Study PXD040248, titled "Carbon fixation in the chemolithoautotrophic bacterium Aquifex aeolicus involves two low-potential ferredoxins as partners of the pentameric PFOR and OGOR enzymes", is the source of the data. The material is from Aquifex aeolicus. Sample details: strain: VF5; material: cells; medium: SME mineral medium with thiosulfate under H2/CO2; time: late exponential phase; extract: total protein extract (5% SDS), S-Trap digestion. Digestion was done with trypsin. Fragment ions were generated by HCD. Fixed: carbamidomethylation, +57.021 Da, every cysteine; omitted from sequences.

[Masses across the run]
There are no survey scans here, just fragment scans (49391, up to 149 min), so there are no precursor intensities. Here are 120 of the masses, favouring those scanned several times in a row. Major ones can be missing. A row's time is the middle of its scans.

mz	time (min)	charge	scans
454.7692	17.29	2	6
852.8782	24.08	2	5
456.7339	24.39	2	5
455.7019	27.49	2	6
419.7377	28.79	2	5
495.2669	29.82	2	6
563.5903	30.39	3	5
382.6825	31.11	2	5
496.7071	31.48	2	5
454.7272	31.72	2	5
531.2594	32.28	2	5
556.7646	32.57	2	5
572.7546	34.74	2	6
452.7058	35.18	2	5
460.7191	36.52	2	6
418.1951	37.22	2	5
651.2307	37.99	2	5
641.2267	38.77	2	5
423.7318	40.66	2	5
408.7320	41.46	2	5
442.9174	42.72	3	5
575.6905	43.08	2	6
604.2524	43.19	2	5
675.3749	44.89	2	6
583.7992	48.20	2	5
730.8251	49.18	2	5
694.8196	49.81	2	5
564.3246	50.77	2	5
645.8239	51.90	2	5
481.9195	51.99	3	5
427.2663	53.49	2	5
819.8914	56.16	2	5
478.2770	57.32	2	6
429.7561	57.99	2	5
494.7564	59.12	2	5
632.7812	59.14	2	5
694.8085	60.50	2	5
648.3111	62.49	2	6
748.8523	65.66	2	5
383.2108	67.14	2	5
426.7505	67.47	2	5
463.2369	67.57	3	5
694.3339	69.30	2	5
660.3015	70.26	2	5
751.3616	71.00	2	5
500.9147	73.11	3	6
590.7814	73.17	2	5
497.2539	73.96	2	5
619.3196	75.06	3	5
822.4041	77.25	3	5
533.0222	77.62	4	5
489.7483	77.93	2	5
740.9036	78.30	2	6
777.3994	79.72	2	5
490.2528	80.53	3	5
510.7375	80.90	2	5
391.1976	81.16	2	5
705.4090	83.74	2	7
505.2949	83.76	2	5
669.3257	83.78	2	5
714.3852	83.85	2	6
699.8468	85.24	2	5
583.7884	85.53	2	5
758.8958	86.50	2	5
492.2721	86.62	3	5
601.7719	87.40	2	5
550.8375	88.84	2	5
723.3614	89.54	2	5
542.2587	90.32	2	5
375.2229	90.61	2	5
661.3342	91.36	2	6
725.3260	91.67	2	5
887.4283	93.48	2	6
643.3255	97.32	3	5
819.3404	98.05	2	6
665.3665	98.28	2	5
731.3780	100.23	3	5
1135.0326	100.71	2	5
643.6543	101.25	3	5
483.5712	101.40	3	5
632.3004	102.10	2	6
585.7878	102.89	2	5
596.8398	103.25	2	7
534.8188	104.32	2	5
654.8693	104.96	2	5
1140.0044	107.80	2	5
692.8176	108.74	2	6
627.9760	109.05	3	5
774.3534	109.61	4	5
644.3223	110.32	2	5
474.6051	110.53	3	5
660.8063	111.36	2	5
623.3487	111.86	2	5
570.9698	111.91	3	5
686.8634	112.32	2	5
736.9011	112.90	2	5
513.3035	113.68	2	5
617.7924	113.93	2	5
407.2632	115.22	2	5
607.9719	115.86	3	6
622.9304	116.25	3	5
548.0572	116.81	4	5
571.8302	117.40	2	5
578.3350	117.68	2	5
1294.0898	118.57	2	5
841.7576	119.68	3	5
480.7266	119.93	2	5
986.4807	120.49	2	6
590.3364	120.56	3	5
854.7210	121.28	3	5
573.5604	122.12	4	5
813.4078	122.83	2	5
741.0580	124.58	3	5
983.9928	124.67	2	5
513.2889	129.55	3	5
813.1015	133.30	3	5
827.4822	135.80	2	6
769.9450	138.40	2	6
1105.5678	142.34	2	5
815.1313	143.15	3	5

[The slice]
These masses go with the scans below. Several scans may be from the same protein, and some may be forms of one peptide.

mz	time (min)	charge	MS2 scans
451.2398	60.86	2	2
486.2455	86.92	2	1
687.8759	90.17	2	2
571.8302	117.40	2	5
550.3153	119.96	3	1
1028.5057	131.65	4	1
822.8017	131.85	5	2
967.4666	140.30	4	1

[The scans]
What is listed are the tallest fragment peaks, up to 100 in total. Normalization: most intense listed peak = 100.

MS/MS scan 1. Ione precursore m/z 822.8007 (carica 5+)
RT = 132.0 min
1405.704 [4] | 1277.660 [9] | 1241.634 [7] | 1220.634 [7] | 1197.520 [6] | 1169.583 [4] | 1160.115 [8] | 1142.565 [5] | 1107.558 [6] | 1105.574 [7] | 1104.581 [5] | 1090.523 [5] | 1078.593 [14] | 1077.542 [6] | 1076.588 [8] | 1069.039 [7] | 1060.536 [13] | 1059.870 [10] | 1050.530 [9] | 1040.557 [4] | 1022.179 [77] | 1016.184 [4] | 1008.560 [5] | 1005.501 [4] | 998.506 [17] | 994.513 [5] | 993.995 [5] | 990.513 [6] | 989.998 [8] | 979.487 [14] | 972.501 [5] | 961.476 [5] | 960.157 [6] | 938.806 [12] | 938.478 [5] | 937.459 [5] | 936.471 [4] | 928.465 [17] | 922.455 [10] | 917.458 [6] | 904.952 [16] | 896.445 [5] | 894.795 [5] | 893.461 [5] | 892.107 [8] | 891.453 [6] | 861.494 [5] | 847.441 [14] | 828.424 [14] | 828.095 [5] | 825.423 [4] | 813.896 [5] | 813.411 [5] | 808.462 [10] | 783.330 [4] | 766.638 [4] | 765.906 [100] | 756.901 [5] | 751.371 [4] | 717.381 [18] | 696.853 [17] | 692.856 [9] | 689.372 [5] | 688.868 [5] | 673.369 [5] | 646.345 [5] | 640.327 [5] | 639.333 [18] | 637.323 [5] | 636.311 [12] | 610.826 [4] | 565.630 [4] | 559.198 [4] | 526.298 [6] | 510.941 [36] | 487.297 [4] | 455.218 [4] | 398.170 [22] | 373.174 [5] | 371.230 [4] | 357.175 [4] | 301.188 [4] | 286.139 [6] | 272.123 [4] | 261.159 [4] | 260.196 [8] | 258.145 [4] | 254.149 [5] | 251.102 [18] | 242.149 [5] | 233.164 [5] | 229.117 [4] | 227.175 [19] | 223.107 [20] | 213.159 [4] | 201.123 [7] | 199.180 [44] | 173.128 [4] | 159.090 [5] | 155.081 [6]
Labelled peaks:
260.20,y2 +IK
526.30,y4 +HE
673.37,y5 +F
1220.63,y10
610.83,y10++
1277.66,y11 +G
639.33,y11++
688.87,y12++ +V
717.38,y13++ +G
765.91,y14++ +P
510.94,y14+++
847.44,y15++ +Y
904.95,y16++ +D
990.00,y18++ +GL
1069.04,y20++ +SA
825.42,y23+++ +HSI
891.45,y25+++ +PT
251.10,b2 +SY
398.17,b3 +F
1197.52,b10
371.23,y3-H2O
1105.57,y9-H2O
756.90,y14-H2O++
896.45,y16-NH3++
1060.54,y20-NH3++
223.11,a2
155.08,int PG
173.13,int SI-CO
201.12,int SI
229.12,int LD
233.16,int FL-CO
242.15,int LQ
254.15,int PGV
261.16,int FL
286.14,int GLD
357.18,int LQD
689.37,y12++ 13C
Match: SYFLQDEEGQIQPTHSISAGLDYPGVGPEHALFHEIK (confidence 0.99)

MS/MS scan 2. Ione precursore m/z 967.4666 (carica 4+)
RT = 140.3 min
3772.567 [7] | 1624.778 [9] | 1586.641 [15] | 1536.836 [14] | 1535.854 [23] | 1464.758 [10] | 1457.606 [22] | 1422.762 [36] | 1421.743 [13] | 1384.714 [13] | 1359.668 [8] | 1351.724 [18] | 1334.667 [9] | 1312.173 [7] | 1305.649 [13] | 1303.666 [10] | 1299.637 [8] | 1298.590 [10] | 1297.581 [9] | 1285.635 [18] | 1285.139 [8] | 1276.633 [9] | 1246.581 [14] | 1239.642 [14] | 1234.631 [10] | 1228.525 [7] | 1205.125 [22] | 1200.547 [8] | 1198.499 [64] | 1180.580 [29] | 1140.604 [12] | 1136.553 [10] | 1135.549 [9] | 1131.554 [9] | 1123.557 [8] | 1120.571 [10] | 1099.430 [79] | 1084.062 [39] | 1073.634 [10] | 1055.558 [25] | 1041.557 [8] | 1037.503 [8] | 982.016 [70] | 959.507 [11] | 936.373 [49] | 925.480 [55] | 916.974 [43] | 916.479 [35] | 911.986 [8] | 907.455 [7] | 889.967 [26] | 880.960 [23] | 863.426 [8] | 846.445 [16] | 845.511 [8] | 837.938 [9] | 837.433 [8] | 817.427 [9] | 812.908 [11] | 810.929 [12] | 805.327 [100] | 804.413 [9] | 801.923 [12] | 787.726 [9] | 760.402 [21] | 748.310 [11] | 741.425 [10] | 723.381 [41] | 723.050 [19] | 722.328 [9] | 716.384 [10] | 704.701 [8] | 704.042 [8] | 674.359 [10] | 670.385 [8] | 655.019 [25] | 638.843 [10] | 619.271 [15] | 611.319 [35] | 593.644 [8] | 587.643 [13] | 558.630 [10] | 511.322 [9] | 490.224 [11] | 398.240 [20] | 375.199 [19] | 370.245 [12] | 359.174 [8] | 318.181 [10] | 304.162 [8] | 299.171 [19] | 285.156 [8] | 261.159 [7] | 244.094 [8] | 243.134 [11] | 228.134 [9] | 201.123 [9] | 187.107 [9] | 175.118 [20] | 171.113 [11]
Labelled peaks:
175.12,y1 +R
304.16,y2 +E
375.20,y3 +A
490.22,y4 +D
619.27,y5 +E
748.31,y6 +E
805.33,y7 +G
936.37,y8 +M
1099.43,y9 +Y
1198.50,y10 +V
1297.58,y11 +V
1457.61,y12 +C
1586.64,y13 +E
670.39,b6
1120.57,b11
638.84,b13++ +GV
674.36,b14++ +A
760.40,b16++ +TA
810.93,b17++ +T
846.45,b18++ +A
889.97,b19++ +S
593.64,b19+++
925.48,b20++ +A
982.02,b21++ +L
655.02,b21+++
1055.56,b22++ +F
704.04,b22+++
1084.06,b23++ +G
723.05,b23+++
1140.60,b24++ +L
1205.13,b25++ +E
1285.14,b26++ +C
1334.67,b27++ +V
1200.55,y22-H2O++
716.38,b15-NH3++
801.92,b17-H2O++
837.43,b18-H2O++
837.94,b18-NH3++
880.96,b19-H2O++
916.48,b20-H2O++
916.97,b20-NH3++
1276.63,b26-NH3++
171.11,int VA
228.13,int GVA
243.13,int LE
261.16,int LF
318.18,int LFG
359.17,int CVV
723.38,b23+++ 13C
1285.64,b26++ 13C
1298.59,y11 13C
Match: RVIAETGAGQHGVATATASALFGLECVVYMGEEDAER picked at isotope +1 (confidence 0.98)

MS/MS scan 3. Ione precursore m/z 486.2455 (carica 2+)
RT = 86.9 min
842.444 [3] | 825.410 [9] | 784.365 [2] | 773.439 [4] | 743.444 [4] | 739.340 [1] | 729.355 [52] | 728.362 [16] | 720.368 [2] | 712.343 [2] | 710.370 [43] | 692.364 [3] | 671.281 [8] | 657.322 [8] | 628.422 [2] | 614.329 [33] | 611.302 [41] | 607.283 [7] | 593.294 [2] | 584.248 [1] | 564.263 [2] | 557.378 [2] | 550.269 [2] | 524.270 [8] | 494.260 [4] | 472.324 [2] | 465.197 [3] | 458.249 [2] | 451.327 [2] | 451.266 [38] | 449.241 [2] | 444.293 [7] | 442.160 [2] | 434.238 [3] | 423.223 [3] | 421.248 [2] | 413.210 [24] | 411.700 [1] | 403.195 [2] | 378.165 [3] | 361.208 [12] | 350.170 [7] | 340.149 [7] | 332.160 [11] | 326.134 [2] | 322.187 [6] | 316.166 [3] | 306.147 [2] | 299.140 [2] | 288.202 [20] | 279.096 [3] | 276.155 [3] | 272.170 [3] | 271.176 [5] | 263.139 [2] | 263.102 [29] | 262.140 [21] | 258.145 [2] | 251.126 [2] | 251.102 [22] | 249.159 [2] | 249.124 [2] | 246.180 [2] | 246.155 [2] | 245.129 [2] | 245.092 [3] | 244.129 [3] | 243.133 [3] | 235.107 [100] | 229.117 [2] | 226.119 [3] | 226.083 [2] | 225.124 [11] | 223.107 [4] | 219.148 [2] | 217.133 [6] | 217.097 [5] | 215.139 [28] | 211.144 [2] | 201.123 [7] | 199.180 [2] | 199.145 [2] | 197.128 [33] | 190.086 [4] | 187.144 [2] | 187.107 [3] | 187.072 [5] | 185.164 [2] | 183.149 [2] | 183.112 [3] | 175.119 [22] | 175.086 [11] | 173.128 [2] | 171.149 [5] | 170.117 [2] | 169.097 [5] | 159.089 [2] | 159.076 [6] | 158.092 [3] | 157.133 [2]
Labelled peaks:
175.12,y1 +R
288.20,y2 +L
451.27,y3 +Y
614.33,y4 +Y
729.36,y5 +D
842.44,y6 +L
243.13,b2 +EL
158.09,y1-NH3
271.18,y2-NH3
434.24,y3-NH3
825.41,y6-NH3
413.21,y6-NH3++
225.12,b2-H2O
340.15,b3-H2O
215.14,a2
442.16,int DYY
Match: ELDYYLR (confidence 0.99)
Likely also present: FPAYAFEK [z=2] - b2 245.13, y2 276.16, b3 316.17, y3 423.22, y4 494.26, b5 550.27, y5 657.32, y6 728.36

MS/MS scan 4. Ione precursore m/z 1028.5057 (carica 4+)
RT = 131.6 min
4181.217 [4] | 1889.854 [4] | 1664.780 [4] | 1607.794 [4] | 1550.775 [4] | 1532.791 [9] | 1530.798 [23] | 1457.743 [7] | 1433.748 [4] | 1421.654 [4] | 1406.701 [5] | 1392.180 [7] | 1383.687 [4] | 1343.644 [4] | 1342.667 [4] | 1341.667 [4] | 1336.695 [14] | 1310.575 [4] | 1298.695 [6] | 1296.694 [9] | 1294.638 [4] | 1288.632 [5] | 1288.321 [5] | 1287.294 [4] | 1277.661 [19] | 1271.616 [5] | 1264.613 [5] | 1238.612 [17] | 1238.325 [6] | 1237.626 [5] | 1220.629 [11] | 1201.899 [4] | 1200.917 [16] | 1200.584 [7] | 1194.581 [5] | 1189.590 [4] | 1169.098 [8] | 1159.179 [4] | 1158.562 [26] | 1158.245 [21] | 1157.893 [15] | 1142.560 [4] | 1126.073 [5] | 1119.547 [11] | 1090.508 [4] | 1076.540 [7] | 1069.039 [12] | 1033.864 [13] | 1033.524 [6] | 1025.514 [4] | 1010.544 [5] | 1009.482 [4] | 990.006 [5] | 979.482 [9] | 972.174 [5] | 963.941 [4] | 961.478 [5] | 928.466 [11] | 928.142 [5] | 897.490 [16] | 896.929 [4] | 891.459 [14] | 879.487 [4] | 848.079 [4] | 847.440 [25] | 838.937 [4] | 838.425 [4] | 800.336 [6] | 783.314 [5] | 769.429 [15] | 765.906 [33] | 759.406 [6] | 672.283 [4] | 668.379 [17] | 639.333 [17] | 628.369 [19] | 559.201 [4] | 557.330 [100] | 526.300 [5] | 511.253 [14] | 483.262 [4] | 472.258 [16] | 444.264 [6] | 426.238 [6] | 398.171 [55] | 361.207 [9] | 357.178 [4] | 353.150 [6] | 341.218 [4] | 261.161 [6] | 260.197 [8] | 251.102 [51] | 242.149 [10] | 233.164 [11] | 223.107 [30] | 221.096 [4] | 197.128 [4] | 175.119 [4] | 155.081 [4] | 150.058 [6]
Labelled peaks:
260.20,y2 +IK
526.30,y4 +HE
1220.63,y10
1277.66,y11 +G
639.33,y11++
1433.75,y13 +GV
1530.80,y14 +P
765.91,y14++
847.44,y15++ +Y
961.48,y17++ +LD
990.01,y18++ +G
1025.51,y19++ +A
1069.04,y20++ +S
1169.10,y22++ +SI
1237.63,y23++ +H
1336.70,y25++ +PT
891.46,y25+++
1033.52,y29+++
1076.54,y30+++ +E
1119.55,y31+++ +E
1157.89,y32+++ +D
1200.58,y33+++ +Q
1287.29,y35+++ +FL
1341.67,y36+++ +Y
251.10,b2 +SY
398.17,b3 +F
511.25,b4 +L
1310.58,b11
769.43,y6-NH3
838.43,y15-H2O++
838.94,y15-NH3++
1392.18,y26-NH3++
1142.56,b21-H2O++
223.11,a2
483.26,a4
155.08,int PG
233.16,int FL-CO
242.15,int LQ
261.16,int FL
357.18,int LQD
1033.86,y29+++ 13C
1200.92,y33+++ 13C
Match: SYFLQDEEGQIQPTHSISAGLDYPGVGPEHALFHEIK picked at isotope +1 (confidence 0.98)

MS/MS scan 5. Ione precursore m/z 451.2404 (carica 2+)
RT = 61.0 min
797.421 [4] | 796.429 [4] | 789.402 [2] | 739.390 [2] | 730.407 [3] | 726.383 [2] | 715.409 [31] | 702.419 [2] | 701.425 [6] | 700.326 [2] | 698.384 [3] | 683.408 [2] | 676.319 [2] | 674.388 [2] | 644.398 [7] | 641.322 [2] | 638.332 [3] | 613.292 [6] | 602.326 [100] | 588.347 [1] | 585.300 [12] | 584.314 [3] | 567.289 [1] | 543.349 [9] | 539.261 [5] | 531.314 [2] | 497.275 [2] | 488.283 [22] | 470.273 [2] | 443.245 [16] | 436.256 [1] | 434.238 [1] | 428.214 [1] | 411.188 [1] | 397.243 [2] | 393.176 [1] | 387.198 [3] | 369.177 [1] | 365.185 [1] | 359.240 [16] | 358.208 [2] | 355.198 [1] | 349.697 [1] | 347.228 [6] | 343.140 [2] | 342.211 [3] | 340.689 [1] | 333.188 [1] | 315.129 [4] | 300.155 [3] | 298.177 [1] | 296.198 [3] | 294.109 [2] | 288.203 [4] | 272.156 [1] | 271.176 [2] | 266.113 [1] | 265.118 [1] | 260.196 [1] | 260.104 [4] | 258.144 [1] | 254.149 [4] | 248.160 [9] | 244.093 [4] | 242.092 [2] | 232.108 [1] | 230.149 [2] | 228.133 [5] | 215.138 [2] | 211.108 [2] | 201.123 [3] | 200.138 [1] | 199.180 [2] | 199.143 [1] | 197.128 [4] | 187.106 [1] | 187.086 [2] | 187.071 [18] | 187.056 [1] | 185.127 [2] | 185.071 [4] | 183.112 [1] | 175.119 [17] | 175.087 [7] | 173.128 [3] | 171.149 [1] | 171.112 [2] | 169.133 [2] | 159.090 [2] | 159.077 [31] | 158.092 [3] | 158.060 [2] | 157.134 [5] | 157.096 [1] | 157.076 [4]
Labelled peaks:
175.12,y1 +R
288.20,y2 +L
359.24,y3 +A
488.28,y4 +E
602.33,y5 +N
715.41,y6 +I
358.21,y6++
187.07,b2 +DA
300.16,b3 +I
158.09,y1-NH3
271.18,y2-NH3
342.21,y3-NH3
470.27,y4-H2O
584.31,y5-H2O
585.30,y5-NH3
698.38,y6-NH3
349.70,y6-NH3++
159.08,a2
157.13,int AI-CO
185.13,int AI
200.14,int IN-CO
228.13,int IN
244.09,int NE
315.13,int NEA
428.21,int AINE
Match: DAINEALR (confidence 0.99)

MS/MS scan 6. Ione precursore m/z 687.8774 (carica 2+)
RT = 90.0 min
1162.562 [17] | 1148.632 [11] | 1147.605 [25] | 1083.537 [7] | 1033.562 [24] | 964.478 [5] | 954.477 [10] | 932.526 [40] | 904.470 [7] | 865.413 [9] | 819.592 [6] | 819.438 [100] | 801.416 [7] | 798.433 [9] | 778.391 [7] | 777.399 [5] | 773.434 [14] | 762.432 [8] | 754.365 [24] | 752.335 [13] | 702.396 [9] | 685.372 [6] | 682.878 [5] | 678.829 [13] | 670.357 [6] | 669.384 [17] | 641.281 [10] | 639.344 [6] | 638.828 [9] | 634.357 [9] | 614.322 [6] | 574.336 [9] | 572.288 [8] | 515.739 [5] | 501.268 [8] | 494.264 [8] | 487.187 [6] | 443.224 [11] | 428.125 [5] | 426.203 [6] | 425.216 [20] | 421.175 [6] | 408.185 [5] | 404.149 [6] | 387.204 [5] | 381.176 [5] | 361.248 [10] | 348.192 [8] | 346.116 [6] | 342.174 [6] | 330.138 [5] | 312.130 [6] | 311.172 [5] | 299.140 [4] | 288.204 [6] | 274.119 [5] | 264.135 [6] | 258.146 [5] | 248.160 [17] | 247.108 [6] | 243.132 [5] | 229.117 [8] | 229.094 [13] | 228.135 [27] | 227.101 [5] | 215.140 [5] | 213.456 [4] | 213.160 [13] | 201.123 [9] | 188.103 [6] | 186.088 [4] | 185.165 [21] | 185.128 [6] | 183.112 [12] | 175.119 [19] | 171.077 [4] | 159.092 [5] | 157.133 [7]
Labelled peaks:
248.16,y2 +TK
361.25,y3 +L
634.36,y5 +CL
762.43,y6 +Q
819.44,y7 +G
932.53,y8 +I
1033.56,y9 +T
1147.61,y10 +N
228.14,b2 +IN
342.17,b3 +N
443.22,b4 +T
801.42,y7-H2O
425.22,b4-H2O
426.20,b4-NH3
312.13,int NNT-H2O
330.14,int NNT
346.12,int GQC
387.20,int CLL
Match: INNTIGQCLLTK (confidence 0.99)

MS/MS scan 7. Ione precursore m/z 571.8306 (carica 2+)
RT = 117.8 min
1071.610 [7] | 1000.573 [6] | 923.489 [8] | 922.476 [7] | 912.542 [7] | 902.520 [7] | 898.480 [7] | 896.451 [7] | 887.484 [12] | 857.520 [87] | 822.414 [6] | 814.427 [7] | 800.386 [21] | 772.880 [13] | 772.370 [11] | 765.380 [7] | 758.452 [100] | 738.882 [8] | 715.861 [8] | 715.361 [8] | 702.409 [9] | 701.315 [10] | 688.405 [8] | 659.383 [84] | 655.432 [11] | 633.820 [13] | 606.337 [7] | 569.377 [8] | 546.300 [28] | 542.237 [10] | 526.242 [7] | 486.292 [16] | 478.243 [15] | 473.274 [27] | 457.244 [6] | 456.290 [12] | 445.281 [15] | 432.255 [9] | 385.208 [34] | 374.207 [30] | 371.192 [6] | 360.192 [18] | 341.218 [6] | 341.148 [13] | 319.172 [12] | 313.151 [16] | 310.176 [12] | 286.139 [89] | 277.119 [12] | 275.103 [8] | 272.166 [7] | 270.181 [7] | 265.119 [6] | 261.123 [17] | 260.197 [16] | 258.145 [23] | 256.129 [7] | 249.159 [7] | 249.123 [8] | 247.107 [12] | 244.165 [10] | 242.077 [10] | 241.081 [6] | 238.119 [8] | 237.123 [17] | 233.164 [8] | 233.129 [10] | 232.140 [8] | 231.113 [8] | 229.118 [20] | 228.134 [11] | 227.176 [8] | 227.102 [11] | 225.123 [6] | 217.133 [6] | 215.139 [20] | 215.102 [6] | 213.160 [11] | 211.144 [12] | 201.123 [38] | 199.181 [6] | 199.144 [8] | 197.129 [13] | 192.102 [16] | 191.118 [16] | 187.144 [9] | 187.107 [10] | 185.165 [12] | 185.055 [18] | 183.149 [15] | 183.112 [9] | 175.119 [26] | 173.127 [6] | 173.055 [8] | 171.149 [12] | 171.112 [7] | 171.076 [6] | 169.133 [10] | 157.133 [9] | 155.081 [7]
Labelled peaks:
175.12,y1 +R
232.14,y2 +G
319.17,y3 +S
432.26,y4 +L
546.30,y5 +N
659.38,y6 +I
758.45,y7 +V
857.52,y8 +V
173.06,b2 +DG
286.14,b3 +I
385.21,b4 +V
258.15,a3
270.18,int GIV
341.22,int INL
Match: DGIVVINLSGR (confidence 0.99)

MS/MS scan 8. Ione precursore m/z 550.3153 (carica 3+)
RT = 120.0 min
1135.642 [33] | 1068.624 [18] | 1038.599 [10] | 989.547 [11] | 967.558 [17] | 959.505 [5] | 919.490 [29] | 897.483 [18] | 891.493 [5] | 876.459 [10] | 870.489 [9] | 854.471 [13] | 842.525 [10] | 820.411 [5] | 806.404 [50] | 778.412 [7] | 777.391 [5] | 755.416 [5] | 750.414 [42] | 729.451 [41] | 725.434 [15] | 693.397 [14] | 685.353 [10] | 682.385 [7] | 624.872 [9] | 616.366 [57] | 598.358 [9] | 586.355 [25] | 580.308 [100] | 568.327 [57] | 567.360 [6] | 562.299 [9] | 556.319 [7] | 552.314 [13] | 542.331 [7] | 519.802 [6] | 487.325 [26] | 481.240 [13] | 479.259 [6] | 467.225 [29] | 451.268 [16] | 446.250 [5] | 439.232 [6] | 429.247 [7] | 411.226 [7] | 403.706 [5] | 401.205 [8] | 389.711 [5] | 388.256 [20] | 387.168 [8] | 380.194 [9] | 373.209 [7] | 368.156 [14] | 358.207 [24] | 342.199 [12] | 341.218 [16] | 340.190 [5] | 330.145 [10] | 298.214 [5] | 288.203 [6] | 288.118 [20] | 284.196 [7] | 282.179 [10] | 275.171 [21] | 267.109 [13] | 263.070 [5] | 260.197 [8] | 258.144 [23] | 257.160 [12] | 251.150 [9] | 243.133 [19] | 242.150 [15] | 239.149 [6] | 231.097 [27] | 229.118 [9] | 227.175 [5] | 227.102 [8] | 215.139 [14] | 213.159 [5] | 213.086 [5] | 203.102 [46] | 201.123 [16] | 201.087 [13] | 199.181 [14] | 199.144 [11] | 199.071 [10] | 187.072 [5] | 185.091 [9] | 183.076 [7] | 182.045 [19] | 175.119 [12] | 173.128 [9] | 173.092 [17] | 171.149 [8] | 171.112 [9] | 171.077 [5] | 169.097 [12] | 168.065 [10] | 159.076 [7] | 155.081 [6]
Labelled peaks:
260.20,y2 +IK
567.36,y5 +HAV
725.43,y7 +SA
854.47,y8 +E
967.56,y9 +L
1038.60,y10 +A
519.80,y10++
1135.64,y11 +P
568.33,y11++
624.87,y12++ +I
231.10,b2 +TE
288.12,b3 +G
401.21,b4 +I
682.39,b7 +IPA
616.37,y12-NH3++
213.09,b2-H2O
203.10,a2
373.21,a4
282.18,int IPA
284.20,int GII
411.23,int PALE
Match: TEGIIPALESAHAVIK (confidence 0.99)
Likely also present: VTEHIPEIIEVIQK [z=3] - b2 201.12, y2 275.17, y3 388.26, b4 467.23, y4 487.33, b5 580.31, y6 729.45, b7 806.40, b8 919.49, y9 1068.62

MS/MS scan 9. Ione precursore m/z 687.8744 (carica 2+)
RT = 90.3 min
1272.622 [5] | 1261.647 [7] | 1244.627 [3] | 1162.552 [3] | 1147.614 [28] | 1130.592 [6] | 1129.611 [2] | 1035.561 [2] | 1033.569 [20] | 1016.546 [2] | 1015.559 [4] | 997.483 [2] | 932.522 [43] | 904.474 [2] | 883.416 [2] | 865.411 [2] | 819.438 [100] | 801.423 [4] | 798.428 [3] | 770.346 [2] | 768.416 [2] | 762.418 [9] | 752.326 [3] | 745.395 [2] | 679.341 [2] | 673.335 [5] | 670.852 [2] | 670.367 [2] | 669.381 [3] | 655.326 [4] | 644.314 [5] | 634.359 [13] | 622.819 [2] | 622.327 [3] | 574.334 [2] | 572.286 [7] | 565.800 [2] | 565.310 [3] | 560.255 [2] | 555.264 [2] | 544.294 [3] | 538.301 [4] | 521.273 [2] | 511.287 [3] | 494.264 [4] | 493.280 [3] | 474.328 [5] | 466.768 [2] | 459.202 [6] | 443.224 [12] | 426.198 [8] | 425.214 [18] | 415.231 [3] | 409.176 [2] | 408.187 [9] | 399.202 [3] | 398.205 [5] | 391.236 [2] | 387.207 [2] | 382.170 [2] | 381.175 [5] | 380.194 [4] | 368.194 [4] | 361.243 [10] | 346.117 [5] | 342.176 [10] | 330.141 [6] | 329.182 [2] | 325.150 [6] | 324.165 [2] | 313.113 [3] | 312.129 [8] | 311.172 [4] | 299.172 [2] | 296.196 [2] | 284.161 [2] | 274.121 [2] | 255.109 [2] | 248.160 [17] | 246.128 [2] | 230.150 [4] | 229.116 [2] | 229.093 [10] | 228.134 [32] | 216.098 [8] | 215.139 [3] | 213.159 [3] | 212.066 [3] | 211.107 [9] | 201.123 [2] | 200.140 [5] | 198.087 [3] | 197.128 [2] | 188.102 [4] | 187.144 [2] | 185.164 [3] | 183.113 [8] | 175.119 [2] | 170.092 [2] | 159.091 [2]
The same precursor as scan 6 and at about the same time. Shared peaks include scan 6's y2, y3, y5, y6, y7, y8, y9 and y10.
Labelled peaks:
248.16,y2 +TK
361.24,y3 +L
474.33,y4 +L
634.36,y5 +C
762.42,y6 +Q
819.44,y7 +G
932.52,y8 +I
466.77,y8++
1033.57,y9 +T
1147.61,y10 +N
1261.65,y11 +N
228.13,b2 +IN
342.18,b3 +N
443.22,b4 +T
230.15,y2-H2O
745.40,y6-NH3
801.42,y7-H2O
1015.56,y9-H2O
1016.55,y9-NH3
1129.61,y10-H2O
1130.59,y10-NH3
565.31,y10-H2O++
565.80,y10-NH3++
1244.63,y11-NH3
622.33,y11-H2O++
622.82,y11-NH3++
211.11,b2-NH3
324.17,b3-H2O
325.15,b3-NH3
425.21,b4-H2O
426.20,b4-NH3
538.30,b5-H2O
883.42,b8-H2O
997.48,b9-NH3
200.14,a2
415.23,a4
187.14,int TI-CO
188.10,int NT-CO
197.13,int TI-H2O
198.09,int NT-H2O
215.14,int TI
216.10,int NT
229.09,int NN
246.13,int CL-CO
274.12,int CL
299.17,int IGQ
311.17,int NTI-H2O
312.13,int NNT-H2O
329.18,int NTI
330.14,int NNT
346.12,int GQC
387.21,int CLL
459.20,int IGQC
Match: INNTIGQCLLTK (confidence 0.99)

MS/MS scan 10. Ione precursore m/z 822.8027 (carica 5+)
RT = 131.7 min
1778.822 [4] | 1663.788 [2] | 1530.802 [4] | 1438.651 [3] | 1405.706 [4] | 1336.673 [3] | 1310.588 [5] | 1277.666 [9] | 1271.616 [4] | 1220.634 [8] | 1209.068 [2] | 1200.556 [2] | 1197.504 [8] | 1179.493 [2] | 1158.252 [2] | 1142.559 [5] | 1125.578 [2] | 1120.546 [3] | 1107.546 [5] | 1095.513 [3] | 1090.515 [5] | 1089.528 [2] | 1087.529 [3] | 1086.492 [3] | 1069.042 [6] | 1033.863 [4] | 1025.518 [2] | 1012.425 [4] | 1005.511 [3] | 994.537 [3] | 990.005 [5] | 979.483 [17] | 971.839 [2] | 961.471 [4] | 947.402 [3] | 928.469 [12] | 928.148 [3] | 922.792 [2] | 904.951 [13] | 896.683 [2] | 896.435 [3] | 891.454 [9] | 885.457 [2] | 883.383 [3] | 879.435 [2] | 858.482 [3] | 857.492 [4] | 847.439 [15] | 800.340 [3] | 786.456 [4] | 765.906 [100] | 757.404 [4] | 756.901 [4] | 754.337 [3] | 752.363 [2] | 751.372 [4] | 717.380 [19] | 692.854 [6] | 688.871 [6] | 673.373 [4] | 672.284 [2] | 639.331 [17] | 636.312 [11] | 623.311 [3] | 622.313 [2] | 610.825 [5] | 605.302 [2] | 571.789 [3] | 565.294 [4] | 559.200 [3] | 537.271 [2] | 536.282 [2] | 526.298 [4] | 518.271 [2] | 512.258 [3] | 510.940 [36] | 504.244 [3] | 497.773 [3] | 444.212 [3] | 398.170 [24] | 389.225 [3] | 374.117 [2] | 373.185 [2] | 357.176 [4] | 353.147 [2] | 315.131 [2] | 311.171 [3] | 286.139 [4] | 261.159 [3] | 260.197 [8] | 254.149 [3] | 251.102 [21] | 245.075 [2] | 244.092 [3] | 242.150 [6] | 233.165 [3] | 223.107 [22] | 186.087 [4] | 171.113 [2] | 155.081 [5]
The same precursor as scan 1 and at about the same time. The peaks in common include scan 1's y13++, y14++, y14+++, y15++, y16++, y18++, y20++ and y25+++.
Labelled peaks:
260.20,y2 +IK
526.30,y4 +HE
673.37,y5 +F
786.46,y6 +L
857.49,y7 +A
994.54,y8 +H
497.77,y8++
1220.63,y10 +PE
610.83,y10++
1277.67,y11 +G
639.33,y11++
688.87,y12++ +V
717.38,y13++ +G
1530.80,y14 +P
765.91,y14++
510.94,y14+++
847.44,y15++ +Y
565.29,y15+++
904.95,y16++ +D
990.01,y18++ +GL
1025.52,y19++ +A
1069.04,y20++ +S
1125.58,y21++ +I
1336.67,y25++
891.45,y25+++
971.84,y27+++ +IQ
251.10,b2 +SY
398.17,b3 +F
754.34,b6 +LQD
883.38,b7 +E
1012.43,b8 +E
1197.50,b10 +GQ
1310.59,b11 +I
1438.65,b12 +Q
1209.07,b22++
756.90,y14-H2O++
896.44,y16-NH3++
1179.49,b10-H2O
1086.49,b20-NH3++
1142.56,b21-H2O++
1200.56,b22-NH3++
223.11,a2
155.08,int PG
171.11,int GL
186.09,int GQ
233.17,int FL-CO
242.15,int LQ
244.09,int QD
245.08,int DE
254.15,int PGV
261.16,int FL
286.14,int GLD
311.17,int PGVG
315.13,int EGQ
357.18,int LQD
374.12,int DEE
504.24,int FLQD
536.28,int PTHSI
623.31,int PTHSIS
757.40,y14-H2O++ 13C
Match: SYFLQDEEGQIQPTHSISAGLDYPGVGPEHALFHEIK (confidence 0.99)

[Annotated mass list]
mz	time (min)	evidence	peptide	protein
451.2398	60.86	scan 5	DAINEALR	trpB1
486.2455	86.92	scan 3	ELDYYLR	trpB1
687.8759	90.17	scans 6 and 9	INNTIGQCLLTK	trpB1
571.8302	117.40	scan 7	DGIVVINLSGR	trpB1
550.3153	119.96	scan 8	TEGIIPALESAHAVIK	trpB1
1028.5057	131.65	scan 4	SYFLQDEEGQIQPTHSISAGLDYPGVGPEHALFHEIK picked at isotope +1	trpB1
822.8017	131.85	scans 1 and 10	SYFLQDEEGQIQPTHSISAGLDYPGVGPEHALFHEIK	trpB1
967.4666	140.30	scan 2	RVIAETGAGQHGVATATASALFGLECVVYMGEEDAER picked at isotope +1	trpB1

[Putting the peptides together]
- Scans 1, 2, 3, 4, 5, 6, 7, 8, 9 and 10: 7 peptides of Tryptophan synthase beta chain 1 (trpB1, O66923). These scans cover residues 46-52, 91-102, 108-144, 171-178, 287-323, 345-360 and 371-381 of its 397 residues.